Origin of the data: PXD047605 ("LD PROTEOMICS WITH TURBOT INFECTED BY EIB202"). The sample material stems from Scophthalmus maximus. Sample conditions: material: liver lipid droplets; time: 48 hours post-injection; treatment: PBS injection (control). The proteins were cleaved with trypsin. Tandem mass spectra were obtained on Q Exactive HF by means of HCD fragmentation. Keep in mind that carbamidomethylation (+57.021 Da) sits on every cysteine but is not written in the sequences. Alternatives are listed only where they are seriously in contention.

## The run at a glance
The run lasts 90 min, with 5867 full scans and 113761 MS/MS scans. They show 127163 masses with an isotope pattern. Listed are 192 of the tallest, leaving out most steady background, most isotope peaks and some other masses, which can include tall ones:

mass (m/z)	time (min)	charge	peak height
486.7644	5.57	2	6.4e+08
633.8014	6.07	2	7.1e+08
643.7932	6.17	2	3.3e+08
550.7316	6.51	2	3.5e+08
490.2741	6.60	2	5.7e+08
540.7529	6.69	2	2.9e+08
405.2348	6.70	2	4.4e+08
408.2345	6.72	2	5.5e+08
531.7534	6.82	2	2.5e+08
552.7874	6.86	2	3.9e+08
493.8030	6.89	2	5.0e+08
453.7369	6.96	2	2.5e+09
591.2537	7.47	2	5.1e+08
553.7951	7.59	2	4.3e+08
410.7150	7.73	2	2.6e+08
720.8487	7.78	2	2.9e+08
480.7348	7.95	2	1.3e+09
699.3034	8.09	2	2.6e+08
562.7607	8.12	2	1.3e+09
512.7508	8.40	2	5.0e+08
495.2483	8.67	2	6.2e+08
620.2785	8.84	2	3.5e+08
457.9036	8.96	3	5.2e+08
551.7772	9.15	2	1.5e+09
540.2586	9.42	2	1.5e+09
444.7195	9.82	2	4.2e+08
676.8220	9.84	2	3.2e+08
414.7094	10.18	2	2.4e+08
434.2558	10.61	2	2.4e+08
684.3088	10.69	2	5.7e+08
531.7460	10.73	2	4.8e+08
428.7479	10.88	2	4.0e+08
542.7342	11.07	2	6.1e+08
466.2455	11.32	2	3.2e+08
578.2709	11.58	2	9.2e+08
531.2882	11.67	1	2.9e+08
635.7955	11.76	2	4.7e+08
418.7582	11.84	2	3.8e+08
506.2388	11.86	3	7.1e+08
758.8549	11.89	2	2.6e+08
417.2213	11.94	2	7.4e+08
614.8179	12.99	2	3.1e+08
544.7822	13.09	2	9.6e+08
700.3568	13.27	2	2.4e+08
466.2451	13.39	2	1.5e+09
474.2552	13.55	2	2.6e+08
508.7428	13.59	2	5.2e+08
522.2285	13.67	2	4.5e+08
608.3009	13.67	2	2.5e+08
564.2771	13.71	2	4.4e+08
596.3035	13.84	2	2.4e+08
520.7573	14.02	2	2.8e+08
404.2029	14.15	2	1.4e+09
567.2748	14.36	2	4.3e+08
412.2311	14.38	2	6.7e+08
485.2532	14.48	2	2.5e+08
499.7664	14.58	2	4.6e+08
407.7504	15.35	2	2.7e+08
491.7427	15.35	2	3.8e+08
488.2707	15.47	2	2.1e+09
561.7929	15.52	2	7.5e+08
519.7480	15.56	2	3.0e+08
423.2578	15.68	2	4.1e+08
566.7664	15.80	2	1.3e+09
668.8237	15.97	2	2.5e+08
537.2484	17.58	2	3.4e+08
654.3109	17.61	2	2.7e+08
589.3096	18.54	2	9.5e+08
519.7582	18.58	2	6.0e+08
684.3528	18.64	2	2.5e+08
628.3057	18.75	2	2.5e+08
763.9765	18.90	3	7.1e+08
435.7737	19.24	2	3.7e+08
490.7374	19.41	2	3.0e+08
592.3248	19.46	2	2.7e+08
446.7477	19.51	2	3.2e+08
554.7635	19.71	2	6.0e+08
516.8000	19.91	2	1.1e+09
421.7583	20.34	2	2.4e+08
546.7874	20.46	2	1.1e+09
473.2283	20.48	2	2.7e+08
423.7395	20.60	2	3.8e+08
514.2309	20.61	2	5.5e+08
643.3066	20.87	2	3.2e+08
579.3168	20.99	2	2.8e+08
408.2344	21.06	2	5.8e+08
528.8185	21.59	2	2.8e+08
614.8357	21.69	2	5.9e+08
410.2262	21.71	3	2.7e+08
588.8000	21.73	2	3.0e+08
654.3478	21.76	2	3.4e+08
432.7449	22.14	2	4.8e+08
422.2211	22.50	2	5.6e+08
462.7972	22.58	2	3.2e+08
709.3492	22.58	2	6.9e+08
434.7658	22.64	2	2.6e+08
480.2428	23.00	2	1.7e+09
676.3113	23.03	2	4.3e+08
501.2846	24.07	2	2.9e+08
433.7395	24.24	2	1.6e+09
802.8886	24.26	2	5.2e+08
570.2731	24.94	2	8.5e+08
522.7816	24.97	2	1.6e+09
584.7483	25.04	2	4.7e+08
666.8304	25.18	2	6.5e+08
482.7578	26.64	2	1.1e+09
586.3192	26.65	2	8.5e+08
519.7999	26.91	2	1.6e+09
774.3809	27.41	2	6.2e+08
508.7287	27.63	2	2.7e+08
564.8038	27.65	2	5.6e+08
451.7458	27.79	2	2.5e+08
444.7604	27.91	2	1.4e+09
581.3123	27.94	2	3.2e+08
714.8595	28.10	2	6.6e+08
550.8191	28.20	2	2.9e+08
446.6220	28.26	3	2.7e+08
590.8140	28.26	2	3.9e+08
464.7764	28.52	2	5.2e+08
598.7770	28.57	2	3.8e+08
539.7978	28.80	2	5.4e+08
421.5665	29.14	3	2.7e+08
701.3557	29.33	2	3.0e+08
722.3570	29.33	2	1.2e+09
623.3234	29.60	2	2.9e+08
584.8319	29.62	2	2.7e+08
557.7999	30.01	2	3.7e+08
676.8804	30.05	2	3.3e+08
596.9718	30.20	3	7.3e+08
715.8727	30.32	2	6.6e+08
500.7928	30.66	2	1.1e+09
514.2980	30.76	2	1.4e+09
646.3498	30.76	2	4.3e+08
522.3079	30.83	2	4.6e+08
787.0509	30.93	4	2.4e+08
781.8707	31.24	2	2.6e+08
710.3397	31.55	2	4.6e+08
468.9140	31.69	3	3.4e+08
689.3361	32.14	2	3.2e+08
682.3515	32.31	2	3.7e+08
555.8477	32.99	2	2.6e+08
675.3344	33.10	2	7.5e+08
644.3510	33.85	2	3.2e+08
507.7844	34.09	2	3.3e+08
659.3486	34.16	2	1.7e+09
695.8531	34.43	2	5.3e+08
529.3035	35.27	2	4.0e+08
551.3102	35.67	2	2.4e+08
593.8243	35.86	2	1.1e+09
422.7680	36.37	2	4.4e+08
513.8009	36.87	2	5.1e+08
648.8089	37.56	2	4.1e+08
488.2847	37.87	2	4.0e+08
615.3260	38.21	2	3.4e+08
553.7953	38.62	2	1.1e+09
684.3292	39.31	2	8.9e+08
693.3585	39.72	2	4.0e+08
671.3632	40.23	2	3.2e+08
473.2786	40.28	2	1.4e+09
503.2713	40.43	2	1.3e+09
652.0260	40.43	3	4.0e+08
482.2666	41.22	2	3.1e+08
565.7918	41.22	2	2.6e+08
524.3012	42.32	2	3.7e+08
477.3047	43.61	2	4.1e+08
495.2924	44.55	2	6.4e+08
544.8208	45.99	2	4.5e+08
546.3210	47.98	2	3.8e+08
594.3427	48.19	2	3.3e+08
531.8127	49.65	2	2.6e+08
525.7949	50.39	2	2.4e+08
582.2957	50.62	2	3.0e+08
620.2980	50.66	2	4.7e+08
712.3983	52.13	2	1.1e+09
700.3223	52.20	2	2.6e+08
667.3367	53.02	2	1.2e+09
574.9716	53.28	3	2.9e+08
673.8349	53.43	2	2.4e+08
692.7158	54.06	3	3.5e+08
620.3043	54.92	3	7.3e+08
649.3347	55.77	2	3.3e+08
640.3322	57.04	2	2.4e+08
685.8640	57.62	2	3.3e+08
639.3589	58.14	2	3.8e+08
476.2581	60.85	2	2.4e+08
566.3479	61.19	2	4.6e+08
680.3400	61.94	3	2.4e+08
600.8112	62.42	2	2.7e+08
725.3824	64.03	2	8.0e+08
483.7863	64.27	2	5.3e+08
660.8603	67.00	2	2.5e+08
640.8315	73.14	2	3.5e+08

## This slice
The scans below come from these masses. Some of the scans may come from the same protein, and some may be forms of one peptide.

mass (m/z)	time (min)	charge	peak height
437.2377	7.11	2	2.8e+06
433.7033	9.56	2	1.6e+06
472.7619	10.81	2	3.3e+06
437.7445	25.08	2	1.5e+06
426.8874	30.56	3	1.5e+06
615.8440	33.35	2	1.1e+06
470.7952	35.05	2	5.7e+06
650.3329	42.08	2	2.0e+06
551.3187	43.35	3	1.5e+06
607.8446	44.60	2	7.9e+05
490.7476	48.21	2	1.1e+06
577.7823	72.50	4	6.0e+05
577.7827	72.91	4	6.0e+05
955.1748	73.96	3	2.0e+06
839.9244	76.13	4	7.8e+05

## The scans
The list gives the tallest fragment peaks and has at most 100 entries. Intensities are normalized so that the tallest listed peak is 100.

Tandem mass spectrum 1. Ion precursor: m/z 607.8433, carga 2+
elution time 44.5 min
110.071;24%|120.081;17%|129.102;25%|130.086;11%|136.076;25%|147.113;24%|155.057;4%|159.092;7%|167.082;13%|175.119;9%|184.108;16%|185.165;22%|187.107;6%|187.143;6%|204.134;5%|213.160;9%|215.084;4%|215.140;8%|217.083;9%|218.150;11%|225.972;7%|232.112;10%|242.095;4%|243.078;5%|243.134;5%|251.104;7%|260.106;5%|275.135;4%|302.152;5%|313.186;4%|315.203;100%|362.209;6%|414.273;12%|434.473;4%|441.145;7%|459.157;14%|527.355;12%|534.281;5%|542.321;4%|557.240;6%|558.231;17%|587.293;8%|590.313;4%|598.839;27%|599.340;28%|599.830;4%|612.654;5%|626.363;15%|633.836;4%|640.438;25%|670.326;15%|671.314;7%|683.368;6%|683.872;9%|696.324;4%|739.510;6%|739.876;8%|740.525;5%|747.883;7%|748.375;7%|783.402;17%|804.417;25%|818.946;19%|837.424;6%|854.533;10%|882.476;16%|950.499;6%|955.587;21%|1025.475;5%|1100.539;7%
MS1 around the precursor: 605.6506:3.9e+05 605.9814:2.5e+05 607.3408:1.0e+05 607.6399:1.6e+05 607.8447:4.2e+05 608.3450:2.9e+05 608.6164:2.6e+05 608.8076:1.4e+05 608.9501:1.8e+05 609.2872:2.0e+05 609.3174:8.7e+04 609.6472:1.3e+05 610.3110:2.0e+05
Labelled peaks:
- 129.102: y1-H2O
- 130.086: y1-NH3
- 147.113: y1
- 185.165: int VL-CO
- 213.160: int VL
- 217.083: int TD
- 218.150: y2
- 232.112: a2
- 242.095: b2-H2O
- 243.078: b2-NH3
- 260.106: b2
- 315.203: y3
- 414.273: y4
- 459.157: b4-NH3
- 527.355: y5
- 557.240: b5-H2O
- 598.839: precursor-H2O++
- 599.340: precursor-H2O++ isotope
- 640.438: y6
- 670.326: b6-H2O
- 671.314: b6-NH3
- 739.510: y7
- 783.402: b7-H2O
- 854.533: y8
- 882.476: b8-H2O
- 955.587: y9
Putative peptide: QMTDVLLVPAK
ID confidence: confident

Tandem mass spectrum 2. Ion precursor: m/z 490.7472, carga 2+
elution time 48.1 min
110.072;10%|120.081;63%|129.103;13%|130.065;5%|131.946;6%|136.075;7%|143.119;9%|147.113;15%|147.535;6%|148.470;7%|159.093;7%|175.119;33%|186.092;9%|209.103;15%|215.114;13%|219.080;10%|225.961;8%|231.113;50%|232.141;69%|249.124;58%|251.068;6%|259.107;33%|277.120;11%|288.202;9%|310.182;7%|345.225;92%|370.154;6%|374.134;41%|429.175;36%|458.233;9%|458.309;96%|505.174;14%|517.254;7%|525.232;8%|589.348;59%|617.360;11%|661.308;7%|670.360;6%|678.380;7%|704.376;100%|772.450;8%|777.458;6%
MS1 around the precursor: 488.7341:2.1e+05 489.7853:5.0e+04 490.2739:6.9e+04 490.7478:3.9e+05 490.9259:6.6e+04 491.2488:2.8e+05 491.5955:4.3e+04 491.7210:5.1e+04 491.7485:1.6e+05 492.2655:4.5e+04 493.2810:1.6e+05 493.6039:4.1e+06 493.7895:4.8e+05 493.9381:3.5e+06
Labelled peaks:
- 120.081: imm. F
- 175.119: y1
- 215.114: y2-NH3
- 232.141: y2
- 249.124: a2
- 259.107: b2-H2O
- 277.120: b2
- 345.225: y3
- 374.134: b3-H2O
- 458.309: y4
- 505.174: b4-H2O
- 589.348: y5
- 704.376: y6
Putative peptide: EFDMLLGR
ID confidence: confident

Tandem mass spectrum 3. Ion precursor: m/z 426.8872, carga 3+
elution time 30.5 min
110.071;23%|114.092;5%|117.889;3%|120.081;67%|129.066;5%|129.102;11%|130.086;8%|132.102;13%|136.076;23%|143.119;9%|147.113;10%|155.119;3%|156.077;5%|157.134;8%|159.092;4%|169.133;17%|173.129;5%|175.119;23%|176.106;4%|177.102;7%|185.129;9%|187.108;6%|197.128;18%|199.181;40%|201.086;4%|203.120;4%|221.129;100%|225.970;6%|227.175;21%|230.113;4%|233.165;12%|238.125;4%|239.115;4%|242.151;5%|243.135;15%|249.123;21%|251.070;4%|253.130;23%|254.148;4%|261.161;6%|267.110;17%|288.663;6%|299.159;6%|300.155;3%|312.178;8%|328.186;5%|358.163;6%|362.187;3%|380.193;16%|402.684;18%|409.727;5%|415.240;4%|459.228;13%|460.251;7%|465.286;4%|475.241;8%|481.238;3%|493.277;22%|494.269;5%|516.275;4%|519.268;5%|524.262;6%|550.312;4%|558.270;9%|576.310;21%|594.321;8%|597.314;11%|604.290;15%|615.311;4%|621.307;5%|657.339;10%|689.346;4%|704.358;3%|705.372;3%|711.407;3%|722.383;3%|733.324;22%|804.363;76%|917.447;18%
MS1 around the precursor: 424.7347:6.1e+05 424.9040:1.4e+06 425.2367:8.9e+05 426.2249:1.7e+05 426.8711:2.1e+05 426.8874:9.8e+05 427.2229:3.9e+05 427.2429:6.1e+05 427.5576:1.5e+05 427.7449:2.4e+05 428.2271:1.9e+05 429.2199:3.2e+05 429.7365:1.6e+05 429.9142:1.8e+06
Labelled peaks:
- 110.071: imm. H
- 120.081: imm. F
- 136.076: imm. Y
- 157.134: int LA-CO
- 175.119: y1
- 185.129: int LA
- 199.181: int LL-CO
- 201.086: int AE
- 221.129: a2
- 227.175: int LL
- 233.165: int FL-CO
- 238.125: y3++
- 249.123: b2
- 261.161: int FL
- 312.178: y2
- 358.163: y5-H2O++
- 402.684: y6++
- 459.228: y7++
- 475.241: y3
- 604.290: y4
- 733.324: y5
- 804.363: y6
- 917.447: y7
Putative peptide: TFLLAEEYHR
ID confidence: confident

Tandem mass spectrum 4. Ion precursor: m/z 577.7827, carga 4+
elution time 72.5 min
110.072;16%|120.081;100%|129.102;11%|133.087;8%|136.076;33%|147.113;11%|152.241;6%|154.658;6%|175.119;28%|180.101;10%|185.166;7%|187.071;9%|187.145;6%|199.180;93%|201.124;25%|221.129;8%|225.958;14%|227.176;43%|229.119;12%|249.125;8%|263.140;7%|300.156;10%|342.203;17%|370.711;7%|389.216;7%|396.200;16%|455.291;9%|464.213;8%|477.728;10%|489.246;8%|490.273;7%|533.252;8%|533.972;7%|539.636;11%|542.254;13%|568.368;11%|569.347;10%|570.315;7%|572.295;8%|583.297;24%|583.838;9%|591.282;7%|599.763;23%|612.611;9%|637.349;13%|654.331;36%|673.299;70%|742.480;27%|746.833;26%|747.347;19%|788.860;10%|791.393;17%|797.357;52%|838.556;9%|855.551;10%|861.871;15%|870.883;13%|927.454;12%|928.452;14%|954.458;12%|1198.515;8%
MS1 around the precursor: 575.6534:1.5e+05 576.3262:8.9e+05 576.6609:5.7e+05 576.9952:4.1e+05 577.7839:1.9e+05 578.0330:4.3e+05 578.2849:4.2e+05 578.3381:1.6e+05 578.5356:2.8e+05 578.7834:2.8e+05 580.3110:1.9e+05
Labelled peaks:
- 110.072: imm. H
- 120.081: imm. F
- 136.076: imm. Y
- 175.119: y1
- 199.180: a2
- 201.124: int LD-CO
- 221.129: int TF-CO
- 227.176: b2
- 229.119: int LD
- 249.125: int TF
- 342.203: int LLD
- 389.216: y3
- 396.200: y7++
- 455.291: b4
- 477.728: y8++
- 533.252: y9-H2O++
- 542.254: y9++
- 568.368: b5
- 583.297: y5
- 599.763: y10++
- 654.331: y6
- 673.299: y11++
- 746.833: y12++
- 788.860: y13-NH3++
- 791.393: y7
- 797.357: y13++
- 861.871: y14-H2O++
- 870.883: y14++
- 954.458: y8
- 1198.515: y10
Putative peptide: LLLDLM(+15.99)TFFDEYHAGHVDR
ID confidence: confident

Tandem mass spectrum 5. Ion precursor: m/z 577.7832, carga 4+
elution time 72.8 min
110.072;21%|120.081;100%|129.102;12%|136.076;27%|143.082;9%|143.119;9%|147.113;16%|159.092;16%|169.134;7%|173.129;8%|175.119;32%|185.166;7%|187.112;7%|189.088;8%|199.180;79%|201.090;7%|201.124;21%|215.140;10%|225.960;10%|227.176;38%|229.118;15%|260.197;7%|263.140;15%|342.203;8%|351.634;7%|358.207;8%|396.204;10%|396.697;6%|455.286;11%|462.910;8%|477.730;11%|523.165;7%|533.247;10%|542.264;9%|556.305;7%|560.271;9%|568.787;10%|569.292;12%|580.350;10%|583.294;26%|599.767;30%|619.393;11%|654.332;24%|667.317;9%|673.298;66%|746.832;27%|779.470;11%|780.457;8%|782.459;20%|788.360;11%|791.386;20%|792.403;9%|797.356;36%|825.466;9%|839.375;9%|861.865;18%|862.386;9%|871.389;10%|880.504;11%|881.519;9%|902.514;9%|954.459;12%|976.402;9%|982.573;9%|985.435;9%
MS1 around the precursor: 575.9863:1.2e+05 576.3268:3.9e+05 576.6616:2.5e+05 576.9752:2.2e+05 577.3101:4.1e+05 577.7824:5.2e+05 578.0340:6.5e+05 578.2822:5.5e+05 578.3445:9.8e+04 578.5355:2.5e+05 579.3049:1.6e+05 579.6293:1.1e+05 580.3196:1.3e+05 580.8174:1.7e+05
The same precursor as scan 4 and at about the same time. Shared peaks include scan 4's y7, y7++, y8, y8++, y10++, y11++, y12++ and y13++.
Labelled peaks:
- 110.072: imm. H
- 120.081: imm. F
- 136.076: imm. Y
- 175.119: y1
- 199.180: a2
- 201.124: int LD-CO
- 227.176: b2
- 229.118: int LD
- 342.203: int LLD
- 396.204: y7++
- 455.286: b4
- 477.730: y8++
- 533.247: y9-H2O++
- 583.294: y5
- 599.767: y10++
- 654.332: y6
- 673.298: y11++
- 746.832: y12++
- 788.360: y13-H2O++
- 791.386: y7
- 797.356: y13++
- 861.865: y14-H2O++
- 954.459: y8
Putative peptide: LLLDLM(+15.99)TFFDEYHAGHVDR
ID confidence: confident

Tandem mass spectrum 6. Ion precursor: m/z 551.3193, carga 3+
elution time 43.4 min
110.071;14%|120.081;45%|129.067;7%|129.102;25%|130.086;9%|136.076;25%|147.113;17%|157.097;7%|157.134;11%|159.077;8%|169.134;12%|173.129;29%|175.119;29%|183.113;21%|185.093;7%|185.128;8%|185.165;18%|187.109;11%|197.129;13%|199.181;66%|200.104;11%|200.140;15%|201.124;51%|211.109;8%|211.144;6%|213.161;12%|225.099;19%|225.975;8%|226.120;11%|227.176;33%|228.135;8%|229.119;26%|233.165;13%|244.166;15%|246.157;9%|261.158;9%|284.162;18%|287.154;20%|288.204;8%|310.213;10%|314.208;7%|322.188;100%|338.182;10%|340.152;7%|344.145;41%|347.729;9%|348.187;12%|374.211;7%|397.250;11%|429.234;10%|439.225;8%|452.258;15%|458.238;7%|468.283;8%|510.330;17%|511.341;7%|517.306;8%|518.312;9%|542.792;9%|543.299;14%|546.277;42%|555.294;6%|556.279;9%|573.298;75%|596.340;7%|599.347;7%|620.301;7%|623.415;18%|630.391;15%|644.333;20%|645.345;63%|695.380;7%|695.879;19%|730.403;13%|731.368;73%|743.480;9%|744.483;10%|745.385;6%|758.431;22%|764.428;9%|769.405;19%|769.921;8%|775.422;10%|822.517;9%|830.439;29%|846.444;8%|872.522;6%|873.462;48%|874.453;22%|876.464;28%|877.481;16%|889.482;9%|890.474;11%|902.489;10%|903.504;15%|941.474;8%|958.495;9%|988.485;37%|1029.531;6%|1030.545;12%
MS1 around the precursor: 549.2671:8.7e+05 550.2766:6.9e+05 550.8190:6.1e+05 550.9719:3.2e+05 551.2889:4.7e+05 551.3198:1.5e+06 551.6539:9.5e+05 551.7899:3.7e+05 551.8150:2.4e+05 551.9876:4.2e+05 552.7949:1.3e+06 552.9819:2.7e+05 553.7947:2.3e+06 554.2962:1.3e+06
Labelled peaks:
- 129.102: y1-H2O
- 130.086: y1-NH3
- 147.113: y1
- 199.181: a2
- 227.176: b2
- 261.158: y2
- 284.162: int SPV
- 287.154: y5++
- 310.213: int PVI
- 314.208: b3
- 348.187: y3
- 458.238: y4-H2O
- 510.330: b5
- 555.294: y5-H2O
- 556.279: y5-NH3
- 573.298: y5
- 623.415: b6
- 644.333: y6
- 731.368: y7
- 822.517: b8
- 830.439: y8
- 941.474: y9-NH3
- 958.495: y9
- 1029.531: y10
Putative peptide: LLSPVIAQVSAPQSNK
ID confidence: confident
Probably mixed in: LDDLVNWAR [z=2] - y1 175.119, b2 229.119, y2 246.157, b3 344.145, y4 546.277, y5 645.345, y6 758.431, y7 873.462, y8 988.485

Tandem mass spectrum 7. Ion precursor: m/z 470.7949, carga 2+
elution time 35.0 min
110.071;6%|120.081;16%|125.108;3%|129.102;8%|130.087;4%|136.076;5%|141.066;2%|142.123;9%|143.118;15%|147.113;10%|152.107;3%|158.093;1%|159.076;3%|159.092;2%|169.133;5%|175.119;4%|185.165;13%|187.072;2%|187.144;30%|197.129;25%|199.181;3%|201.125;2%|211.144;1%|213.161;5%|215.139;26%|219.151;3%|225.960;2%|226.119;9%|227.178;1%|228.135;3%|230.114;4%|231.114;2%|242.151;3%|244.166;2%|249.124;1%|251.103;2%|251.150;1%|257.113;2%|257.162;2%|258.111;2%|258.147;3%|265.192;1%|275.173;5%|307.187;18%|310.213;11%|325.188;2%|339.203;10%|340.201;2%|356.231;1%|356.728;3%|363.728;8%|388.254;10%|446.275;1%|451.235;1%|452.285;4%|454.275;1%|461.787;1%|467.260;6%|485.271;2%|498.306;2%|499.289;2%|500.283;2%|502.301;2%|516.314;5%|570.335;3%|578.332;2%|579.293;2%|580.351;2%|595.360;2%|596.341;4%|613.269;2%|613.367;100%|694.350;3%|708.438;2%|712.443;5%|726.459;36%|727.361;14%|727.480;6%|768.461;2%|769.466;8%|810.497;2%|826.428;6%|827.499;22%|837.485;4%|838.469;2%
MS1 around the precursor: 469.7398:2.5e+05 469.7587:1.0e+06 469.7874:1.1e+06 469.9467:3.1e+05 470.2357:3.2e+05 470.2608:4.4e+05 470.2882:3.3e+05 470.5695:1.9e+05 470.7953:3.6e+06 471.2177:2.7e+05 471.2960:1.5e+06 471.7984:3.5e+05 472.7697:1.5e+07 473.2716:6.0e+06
Labelled peaks:
- 129.102: y1-H2O
- 130.087: y1-NH3
- 147.113: y1
- 187.144: a2
- 197.129: b2-H2O
- 211.144: int LP
- 215.139: b2
- 226.119: int PQ
- 242.151: int QL
- 257.162: y2-H2O
- 258.147: y2-NH3
- 275.173: y2
- 307.187: y5++
- 310.213: b3-H2O
- 339.203: int LPQ
- 363.728: y6++
- 388.254: y3
- 452.285: int LPQL
- 461.787: precursor-H2O++
- 467.260: int PQLQ
- 498.306: y4-H2O
- 499.289: y4-NH3
- 516.314: y4
- 596.341: y5-NH3
- 613.367: y5
- 726.459: y6
- 827.499: y7
Putative peptide: LTLPQLQK
ID confidence: confident

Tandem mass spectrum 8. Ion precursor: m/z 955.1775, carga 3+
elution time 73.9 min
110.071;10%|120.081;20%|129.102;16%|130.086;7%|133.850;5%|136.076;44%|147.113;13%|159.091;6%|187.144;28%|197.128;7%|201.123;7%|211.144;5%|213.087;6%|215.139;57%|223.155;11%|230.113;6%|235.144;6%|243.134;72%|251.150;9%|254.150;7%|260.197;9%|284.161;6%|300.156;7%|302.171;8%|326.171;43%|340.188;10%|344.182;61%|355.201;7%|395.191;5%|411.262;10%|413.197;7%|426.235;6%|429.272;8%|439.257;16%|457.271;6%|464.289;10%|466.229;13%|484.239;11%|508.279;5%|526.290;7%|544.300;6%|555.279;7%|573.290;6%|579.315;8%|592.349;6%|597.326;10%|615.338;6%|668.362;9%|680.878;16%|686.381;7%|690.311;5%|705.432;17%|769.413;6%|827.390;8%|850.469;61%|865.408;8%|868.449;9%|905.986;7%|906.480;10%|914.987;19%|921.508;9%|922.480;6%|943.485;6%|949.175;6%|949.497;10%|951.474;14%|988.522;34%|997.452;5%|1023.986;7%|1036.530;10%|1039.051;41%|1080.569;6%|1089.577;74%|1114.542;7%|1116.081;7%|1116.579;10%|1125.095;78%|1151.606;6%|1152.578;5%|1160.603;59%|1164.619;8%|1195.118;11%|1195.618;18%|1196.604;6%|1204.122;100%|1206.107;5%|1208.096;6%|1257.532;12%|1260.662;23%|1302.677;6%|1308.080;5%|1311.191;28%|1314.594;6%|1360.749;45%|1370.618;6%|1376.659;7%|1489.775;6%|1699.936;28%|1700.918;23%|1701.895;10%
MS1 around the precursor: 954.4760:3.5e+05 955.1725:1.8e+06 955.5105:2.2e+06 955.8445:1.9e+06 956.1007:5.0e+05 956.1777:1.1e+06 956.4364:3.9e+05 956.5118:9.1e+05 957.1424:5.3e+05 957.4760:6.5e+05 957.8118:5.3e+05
Labelled peaks:
- 120.081: imm. F
- 129.102: y1-H2O
- 130.086: y1-NH3
- 147.113: y1
- 197.128: int PV
- 201.123: int LS
- 211.144: int PL
- 215.139: a2
- 230.113: int SAA
- 243.134: b2
- 260.197: y2
- 284.161: int TLS-H2O
- 302.171: int TLS
- 326.171: b3-H2O
- 340.188: int EPL
- 344.182: b3
- 429.272: a4
- 439.257: b4-H2O
- 457.271: b4
- 464.289: y4
- 526.290: b5-H2O
- 544.300: b5
- 592.349: y5
- 597.326: b6-H2O
- 615.338: b6
- 668.362: b7-H2O
- 680.878: y12++
- 686.381: b7
- 705.432: y6
- 769.413: b8-H2O
- 850.469: y15++
- 905.986: b17-NH3++
- 906.480: y16-NH3++
- 914.987: y16++
- 921.508: y8
- 949.175: precursor-H2O+++
- 949.497: precursor-NH3+++
- 988.522: y17++
- 1036.530: y9
- 1039.051: y18++
- 1080.569: y19-H2O++
- 1089.577: y19++
- 1116.081: y20-H2O++
- 1116.579: y20-NH3++
- 1125.095: y20++
- 1151.606: y21-H2O++
- 1160.603: y21++
- 1164.619: y10
- 1195.118: y22-H2O++
- 1195.618: y22-NH3++
- 1204.122: y22++
- 1260.662: y23++
- 1302.677: b24++
- 1311.191: y24++
- 1360.749: y12
- 1489.775: y13
- 1699.936: y15
Putative peptide: LETLSAATTFEPLEPVKDTDIQGFLK
ID confidence: probable

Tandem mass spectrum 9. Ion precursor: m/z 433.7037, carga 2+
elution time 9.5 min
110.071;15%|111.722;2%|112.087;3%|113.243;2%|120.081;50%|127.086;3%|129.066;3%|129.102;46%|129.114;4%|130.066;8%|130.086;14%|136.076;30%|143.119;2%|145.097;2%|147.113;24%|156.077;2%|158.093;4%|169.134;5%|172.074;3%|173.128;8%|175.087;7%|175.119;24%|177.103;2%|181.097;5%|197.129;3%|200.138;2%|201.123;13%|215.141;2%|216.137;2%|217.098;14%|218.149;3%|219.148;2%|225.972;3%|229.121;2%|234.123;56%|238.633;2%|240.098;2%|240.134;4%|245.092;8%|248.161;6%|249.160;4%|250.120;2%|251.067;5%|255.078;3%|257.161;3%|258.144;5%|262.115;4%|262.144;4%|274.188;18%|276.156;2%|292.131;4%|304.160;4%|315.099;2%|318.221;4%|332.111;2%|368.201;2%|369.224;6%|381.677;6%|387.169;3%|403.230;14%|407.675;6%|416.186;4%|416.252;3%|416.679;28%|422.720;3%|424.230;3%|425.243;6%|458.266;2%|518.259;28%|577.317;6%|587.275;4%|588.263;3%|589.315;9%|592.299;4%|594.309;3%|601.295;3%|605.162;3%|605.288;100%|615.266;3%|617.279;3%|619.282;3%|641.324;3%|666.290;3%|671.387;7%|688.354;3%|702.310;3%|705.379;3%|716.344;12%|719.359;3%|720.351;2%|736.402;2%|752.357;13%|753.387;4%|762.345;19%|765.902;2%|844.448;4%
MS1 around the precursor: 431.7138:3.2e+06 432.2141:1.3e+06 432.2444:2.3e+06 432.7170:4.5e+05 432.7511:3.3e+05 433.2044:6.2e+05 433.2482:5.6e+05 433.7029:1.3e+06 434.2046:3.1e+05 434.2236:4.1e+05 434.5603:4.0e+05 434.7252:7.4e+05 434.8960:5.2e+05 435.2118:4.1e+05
Labelled peaks:
- 112.087: imm. R-NH3
- 120.081: imm. F
- 129.114: imm. R
- 158.093: y1-NH3
- 175.119: y1
- 234.123: a2
- 245.092: b2-NH3
- 257.161: y2-NH3
- 262.115: b2
- 274.188: y2
- 332.111: int SDE
- 403.230: y3
- 518.259: y4
- 587.275: y5-H2O
- 588.263: y5-NH3
- 605.288: y5
- 752.357: y6
Putative peptide: NFSDEVR
ID confidence: confident

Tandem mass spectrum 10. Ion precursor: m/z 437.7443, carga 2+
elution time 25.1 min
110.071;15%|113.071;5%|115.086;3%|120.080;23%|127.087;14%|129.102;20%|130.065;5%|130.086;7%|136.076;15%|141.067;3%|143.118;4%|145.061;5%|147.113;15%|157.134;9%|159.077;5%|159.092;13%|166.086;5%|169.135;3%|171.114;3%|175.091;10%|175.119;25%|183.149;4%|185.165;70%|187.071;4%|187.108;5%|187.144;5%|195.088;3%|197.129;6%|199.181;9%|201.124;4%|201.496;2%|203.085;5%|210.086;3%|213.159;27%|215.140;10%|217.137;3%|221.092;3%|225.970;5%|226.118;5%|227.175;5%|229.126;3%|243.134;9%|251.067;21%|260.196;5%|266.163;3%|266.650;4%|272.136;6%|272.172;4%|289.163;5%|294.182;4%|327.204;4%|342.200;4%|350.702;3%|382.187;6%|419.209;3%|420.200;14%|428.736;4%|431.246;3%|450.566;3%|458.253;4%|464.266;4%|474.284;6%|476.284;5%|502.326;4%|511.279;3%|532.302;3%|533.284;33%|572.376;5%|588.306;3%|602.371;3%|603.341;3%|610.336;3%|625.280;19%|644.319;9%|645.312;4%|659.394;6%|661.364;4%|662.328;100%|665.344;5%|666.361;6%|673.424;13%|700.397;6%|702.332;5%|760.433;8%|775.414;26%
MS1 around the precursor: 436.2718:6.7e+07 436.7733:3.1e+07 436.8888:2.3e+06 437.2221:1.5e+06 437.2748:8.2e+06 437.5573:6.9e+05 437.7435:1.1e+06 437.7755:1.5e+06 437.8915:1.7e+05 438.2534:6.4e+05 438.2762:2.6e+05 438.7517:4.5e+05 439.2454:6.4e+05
Labelled peaks:
- 175.119: y1
- 185.165: a2
- 213.159: b2
- 215.140: int LE-CO
- 243.134: int LE
- 272.136: y2-NH3
- 289.163: y2
- 342.200: b3
- 420.200: y3
- 428.736: precursor-H2O++
- 533.284: y4
- 644.319: y5-H2O
- 645.312: y5-NH3
- 662.328: y5
- 775.414: y6
Putative peptide: VLELMNR
ID confidence: confident

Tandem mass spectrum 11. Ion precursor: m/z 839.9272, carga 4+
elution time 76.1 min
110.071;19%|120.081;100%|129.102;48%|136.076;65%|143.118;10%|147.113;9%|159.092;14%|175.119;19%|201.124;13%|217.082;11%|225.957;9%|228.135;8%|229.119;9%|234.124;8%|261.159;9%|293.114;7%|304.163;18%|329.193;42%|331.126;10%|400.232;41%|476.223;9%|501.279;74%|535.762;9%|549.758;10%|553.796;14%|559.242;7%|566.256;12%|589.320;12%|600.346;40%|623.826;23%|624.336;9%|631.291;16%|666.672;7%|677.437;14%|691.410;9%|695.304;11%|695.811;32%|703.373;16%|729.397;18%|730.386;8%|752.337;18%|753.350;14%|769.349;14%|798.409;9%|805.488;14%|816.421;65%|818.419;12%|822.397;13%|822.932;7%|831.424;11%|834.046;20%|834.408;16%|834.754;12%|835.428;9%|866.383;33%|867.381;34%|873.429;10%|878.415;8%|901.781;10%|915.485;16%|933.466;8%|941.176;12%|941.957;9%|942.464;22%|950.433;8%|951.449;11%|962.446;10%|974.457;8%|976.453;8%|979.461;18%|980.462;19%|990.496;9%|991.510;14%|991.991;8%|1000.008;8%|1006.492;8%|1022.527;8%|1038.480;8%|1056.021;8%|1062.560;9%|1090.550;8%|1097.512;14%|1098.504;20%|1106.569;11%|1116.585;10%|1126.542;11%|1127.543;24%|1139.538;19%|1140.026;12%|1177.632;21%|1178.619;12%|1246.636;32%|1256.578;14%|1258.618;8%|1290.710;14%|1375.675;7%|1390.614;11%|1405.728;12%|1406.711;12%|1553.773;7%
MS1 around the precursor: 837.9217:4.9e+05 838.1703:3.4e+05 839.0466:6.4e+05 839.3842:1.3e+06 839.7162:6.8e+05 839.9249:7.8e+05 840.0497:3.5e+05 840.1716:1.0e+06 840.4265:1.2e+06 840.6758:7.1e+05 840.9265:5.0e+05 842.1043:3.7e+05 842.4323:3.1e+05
Labelled peaks:
- 110.071: imm. H
- 120.081: imm. F
- 175.119: y1
- 201.124: int VT
- 217.082: int SE
- 229.119: int LD
- 329.193: y3
- 331.126: int SQD
- 400.232: y4
- 501.279: y5
- 553.796: b11++
- 589.320: b12++
- 600.346: y6
- 623.826: y12++
- 677.437: b6
- 703.373: b14++
- 729.397: y7
- 798.409: y8-H2O
- 805.488: b8
- 816.421: y8
- 835.428: precursor-H2O++++
- 915.485: y9
- 933.466: b18-NH3++
- 941.957: b18++
- 991.510: b19++
- 1056.021: b20++
- 1062.560: y10
- 1090.550: y20++
- 1106.569: b11
- 1139.538: b22-NH3++
- 1177.632: b12
- 1246.636: y12
- 1290.710: b13
- 1375.675: y13
- 1405.728: b14
Putative peptide: VLHTLLGAGEDALDFSQDVEPSFVSEVTAPGR
ID confidence: probable

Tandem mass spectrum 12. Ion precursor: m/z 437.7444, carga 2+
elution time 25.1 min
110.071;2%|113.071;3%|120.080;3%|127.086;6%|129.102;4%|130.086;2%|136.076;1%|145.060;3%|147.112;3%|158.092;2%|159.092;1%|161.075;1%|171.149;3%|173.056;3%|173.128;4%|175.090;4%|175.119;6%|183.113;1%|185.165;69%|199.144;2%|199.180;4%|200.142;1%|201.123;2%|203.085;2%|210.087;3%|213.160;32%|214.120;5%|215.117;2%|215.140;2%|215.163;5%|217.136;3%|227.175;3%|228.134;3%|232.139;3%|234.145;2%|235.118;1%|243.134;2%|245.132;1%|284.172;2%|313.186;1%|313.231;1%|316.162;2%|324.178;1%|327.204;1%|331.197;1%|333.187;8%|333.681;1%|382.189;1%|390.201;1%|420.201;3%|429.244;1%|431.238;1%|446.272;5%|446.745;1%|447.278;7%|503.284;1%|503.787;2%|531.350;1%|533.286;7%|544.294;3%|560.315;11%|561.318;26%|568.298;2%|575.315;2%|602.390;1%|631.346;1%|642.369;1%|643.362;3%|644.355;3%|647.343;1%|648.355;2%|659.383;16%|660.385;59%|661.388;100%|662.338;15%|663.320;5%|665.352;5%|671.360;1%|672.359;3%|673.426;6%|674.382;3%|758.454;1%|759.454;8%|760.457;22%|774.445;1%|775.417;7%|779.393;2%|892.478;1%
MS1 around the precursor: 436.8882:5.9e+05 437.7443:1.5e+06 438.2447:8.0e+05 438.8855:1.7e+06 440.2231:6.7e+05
Same precursor as scan 10 and at about the same time. Recurring here: that scan's b2, y1, y3, y4, y5 and y6.
Labelled peaks:
- 158.092: y1-NH3
- 175.119: y1
- 185.165: a2
- 213.160: b2
- 420.201: y3
- 533.286: y4
- 662.338: y5
- 775.417: y6
Putative peptide: VLELMNR
ID confidence: confident
Probably mixed in: AMAAALLSK [z=2] - y1 147.112, b2 203.085, y2 234.145, y5 531.350, y6 602.390, b7 642.369, y7 673.426

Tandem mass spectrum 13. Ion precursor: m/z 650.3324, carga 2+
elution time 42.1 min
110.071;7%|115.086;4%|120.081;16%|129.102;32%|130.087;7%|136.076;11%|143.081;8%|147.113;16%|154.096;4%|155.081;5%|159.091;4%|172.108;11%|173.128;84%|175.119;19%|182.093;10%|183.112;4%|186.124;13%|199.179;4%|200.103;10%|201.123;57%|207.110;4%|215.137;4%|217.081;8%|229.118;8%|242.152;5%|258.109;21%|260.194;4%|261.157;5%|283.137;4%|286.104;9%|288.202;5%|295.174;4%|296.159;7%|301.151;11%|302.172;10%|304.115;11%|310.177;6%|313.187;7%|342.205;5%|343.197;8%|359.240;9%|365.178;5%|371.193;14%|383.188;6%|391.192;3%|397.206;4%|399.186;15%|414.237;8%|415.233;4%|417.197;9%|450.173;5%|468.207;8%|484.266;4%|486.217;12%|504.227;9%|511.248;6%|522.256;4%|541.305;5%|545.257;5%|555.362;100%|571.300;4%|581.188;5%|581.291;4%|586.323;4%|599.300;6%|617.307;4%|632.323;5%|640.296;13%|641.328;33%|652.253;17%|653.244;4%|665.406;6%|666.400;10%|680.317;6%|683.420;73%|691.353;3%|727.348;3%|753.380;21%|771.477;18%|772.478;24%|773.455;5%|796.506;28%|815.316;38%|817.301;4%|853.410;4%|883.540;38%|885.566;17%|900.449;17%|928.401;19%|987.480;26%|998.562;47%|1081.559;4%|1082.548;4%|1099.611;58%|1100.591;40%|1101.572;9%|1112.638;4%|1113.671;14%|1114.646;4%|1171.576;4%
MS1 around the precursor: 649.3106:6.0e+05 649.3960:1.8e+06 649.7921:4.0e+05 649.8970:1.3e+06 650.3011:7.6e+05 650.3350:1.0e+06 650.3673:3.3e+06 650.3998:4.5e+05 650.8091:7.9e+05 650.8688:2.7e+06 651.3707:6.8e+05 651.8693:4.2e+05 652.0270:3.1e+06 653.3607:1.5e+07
Labelled peaks:
- 120.081: imm. F
- 129.102: y1-H2O
- 130.087: y1-NH3
- 136.076: imm. Y
- 147.113: y1
- 172.108: a2
- 182.093: b2-H2O
- 200.103: b2
- 295.174: b3-H2O
- 296.159: b3-NH3
- 310.177: y2
- 313.187: b3
- 383.188: b4-NH3
- 397.206: y3
- 511.248: y4
- 640.296: y5
- 641.328: precursor-H2O++
- 753.380: y6
- 900.449: y7
- 987.480: y8
- 1082.548: y9-H2O
Putative peptide: QALSFLENSYK
ID confidence: confident

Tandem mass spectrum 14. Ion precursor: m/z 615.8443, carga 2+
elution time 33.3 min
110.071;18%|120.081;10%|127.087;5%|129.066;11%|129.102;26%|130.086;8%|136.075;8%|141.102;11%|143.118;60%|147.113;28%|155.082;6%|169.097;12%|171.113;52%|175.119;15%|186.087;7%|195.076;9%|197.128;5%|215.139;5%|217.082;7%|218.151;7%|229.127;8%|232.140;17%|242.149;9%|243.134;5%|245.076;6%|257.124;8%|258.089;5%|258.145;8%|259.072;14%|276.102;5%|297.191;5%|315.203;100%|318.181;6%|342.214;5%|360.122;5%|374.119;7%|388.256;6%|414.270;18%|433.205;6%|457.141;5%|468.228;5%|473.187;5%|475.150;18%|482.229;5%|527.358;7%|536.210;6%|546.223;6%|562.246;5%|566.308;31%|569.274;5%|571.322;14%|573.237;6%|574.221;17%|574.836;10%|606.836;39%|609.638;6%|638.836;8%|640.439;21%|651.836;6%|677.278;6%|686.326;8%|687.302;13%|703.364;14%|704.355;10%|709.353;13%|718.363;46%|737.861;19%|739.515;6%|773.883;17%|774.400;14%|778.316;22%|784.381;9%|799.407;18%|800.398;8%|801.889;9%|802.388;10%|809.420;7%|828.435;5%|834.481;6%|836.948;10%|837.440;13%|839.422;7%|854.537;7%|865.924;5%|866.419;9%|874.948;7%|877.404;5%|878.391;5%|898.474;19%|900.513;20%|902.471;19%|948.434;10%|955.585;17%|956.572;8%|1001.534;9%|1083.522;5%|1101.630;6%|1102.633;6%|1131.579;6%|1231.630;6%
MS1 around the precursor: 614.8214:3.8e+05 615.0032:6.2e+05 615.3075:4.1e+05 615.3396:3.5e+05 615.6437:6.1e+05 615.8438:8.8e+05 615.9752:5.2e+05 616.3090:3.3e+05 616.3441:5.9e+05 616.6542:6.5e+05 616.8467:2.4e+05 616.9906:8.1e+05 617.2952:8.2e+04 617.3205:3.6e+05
Compared with scan 1, the neutral mass is about 16.00 Da heavier. Recurring here: scan 1's y2, y3, y4, y5, y6, y7, y8 and y9. Moved by the same mass: scan 1's b2 to 276.102.
Labelled peaks:
- 129.102: y1-H2O
- 130.086: y1-NH3
- 147.113: y1
- 218.151: y2
- 258.089: b2-H2O
- 259.072: b2-NH3
- 276.102: b2
- 297.191: y3-H2O
- 315.203: y3
- 360.122: b3-NH3
- 414.270: y4
- 475.150: b4-NH3
- 527.358: y5
- 573.237: b5-H2O
- 574.221: b5-NH3
- 606.836: precursor-H2O++
- 640.439: y6
- 686.326: b6-H2O
- 687.302: b6-NH3
- 739.515: y7
- 799.407: b7-H2O
- 800.398: b7-NH3
- 854.537: y8
- 898.474: b8-H2O
- 955.585: y9
- 1102.633: y10
Putative peptide: QM(+15.99)TDVLLVPAK
ID confidence: confident

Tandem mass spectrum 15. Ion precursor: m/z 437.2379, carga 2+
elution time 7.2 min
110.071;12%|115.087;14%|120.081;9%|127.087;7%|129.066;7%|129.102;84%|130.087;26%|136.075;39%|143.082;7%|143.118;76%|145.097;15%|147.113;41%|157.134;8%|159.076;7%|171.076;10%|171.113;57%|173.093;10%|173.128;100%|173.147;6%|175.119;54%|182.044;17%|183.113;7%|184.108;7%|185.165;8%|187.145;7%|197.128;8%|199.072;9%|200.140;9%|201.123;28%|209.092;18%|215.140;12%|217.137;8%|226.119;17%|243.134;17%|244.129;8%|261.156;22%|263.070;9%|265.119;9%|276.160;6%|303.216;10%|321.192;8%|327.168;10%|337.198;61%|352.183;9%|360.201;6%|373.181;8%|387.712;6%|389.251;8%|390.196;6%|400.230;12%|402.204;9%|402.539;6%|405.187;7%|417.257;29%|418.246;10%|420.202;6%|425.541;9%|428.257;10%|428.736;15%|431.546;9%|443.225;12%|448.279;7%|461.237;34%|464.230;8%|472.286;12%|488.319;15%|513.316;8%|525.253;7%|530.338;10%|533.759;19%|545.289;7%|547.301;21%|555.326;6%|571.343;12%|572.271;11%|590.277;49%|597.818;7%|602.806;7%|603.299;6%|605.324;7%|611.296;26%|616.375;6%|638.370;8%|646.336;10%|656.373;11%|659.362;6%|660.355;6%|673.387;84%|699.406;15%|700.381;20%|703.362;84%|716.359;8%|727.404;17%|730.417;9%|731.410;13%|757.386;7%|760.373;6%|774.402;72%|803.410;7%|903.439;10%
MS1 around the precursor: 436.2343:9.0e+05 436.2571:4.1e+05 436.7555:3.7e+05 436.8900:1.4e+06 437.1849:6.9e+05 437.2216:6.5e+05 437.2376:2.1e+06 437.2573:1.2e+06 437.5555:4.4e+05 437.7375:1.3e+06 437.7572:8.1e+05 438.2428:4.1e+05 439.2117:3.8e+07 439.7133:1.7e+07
Labelled peaks:
- 129.102: y1-H2O
- 130.087: y1-NH3
- 143.118: a2
- 147.113: y1
- 171.113: b2
- 244.129: y2-NH3
- 261.156: y2
- 352.183: y6++
- 390.196: y3
- 443.225: y4-H2O
- 461.237: y4
- 572.271: y5-H2O
- 590.277: y5
- 703.362: y6
- 774.402: y7
Putative peptide: VALEAENK
ID confidence: confident

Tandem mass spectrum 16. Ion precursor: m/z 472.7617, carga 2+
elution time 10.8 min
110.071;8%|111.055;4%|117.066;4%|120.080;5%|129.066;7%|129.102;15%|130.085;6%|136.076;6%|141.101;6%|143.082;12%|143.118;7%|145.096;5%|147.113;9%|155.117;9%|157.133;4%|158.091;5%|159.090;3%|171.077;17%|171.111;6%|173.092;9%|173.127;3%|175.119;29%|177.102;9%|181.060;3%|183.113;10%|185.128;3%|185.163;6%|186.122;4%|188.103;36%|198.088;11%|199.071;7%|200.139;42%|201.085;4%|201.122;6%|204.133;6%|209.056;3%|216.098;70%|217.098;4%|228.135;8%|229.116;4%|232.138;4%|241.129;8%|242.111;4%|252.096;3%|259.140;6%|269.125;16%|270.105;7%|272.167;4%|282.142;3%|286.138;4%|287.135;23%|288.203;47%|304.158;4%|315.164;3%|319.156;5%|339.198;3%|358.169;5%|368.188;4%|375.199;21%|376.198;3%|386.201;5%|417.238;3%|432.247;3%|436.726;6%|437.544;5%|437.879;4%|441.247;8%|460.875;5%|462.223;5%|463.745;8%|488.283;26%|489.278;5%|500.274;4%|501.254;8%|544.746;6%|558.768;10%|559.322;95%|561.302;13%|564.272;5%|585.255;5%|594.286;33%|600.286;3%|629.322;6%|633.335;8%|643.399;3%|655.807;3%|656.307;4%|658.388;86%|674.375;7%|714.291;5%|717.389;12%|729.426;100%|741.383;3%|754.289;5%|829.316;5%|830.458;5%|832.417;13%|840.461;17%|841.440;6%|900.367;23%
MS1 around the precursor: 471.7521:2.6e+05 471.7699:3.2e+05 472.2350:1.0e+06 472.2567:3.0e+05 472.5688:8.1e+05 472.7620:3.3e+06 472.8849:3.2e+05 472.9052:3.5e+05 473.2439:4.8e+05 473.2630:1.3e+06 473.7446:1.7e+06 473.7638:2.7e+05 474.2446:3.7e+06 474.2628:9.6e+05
Labelled peaks:
- 143.118: int AV-CO
- 145.096: int TA-CO
- 157.133: int AI-CO
- 158.091: y1-NH3
- 171.111: int AV
- 173.092: int TA
- 175.119: y1
- 185.128: int AI
- 188.103: a2
- 198.088: b2-H2O
- 199.071: b2-NH3
- 201.085: int AE
- 216.098: b2
- 259.140: a3
- 269.125: b3-H2O
- 270.105: b3-NH3
- 287.135: b3
- 304.158: y2
- 358.169: y3-NH3
- 375.199: y3
- 386.201: b4
- 488.283: y4
- 559.322: y5
- 658.388: y6
- 729.426: y7
Putative peptide: NTAVAIAER
ID confidence: confident

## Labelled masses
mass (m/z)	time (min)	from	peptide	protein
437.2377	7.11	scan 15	VALEAENK	Nuclear pore complex protein Nup93 (A0A2U9BXL6)
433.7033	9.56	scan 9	NFSDEVR	Nuclear pore complex protein Nup93 (A0A2U9BXL6)
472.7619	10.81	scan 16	NTAVAIAER	Nuclear pore complex protein Nup93 (A0A2U9BXL6)
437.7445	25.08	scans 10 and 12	VLELMNR	Nuclear pore complex protein Nup93 (A0A2U9BXL6)
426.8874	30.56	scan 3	TFLLAEEYHR	Nuclear pore complex protein Nup93 (A0A2U9BXL6)
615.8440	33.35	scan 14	QM(+15.99)TDVLLVPAK	Nuclear pore complex protein Nup93 (A0A2U9BXL6)
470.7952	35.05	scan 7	LTLPQLQK	Nuclear pore complex protein Nup93 (A0A2U9BXL6)
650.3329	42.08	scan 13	QALSFLENSYK	Nuclear pore complex protein Nup93 (A0A2U9BXL6)
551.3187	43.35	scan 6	LLSPVIAQVSAPQSNK	Nuclear pore complex protein Nup93 (A0A2U9BXL6)
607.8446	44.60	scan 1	QMTDVLLVPAK	Nuclear pore complex protein Nup93 (A0A2U9BXL6)
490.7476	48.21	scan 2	EFDMLLGR	Nuclear pore complex protein Nup93 (A0A2U9BXL6)
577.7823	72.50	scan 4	LLLDLM(+15.99)TFFDEYHAGHVDR	Nuclear pore complex protein Nup93 (A0A2U9BXL6)
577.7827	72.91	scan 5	LLLDLM(+15.99)TFFDEYHAGHVDR	Nuclear pore complex protein Nup93 (A0A2U9BXL6)
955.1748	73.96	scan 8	LETLSAATTFEPLEPVKDTDIQGFLK	Nuclear pore complex protein Nup93 (A0A2U9BXL6)
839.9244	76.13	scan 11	VLHTLLGAGEDALDFSQDVEPSFVSEVTAPGR	Nuclear pore complex protein Nup93 (A0A2U9BXL6)

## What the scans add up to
- Scans 1, 2, 3, 4, 5, 6, 7, 8, 9, 10, 11, 12, 13, 14, 15 and 16: 13 peptides of Nuclear pore complex protein Nup93 (SMAX5B_017847, A0A2U9BXL6). These scans cover residues 84-109, 127-136, 150-181, 236-246, 264-274, 442-449, 586-593, 619-626, 645-667, 672-680, 698-716 and 743-749 of its 934 residues.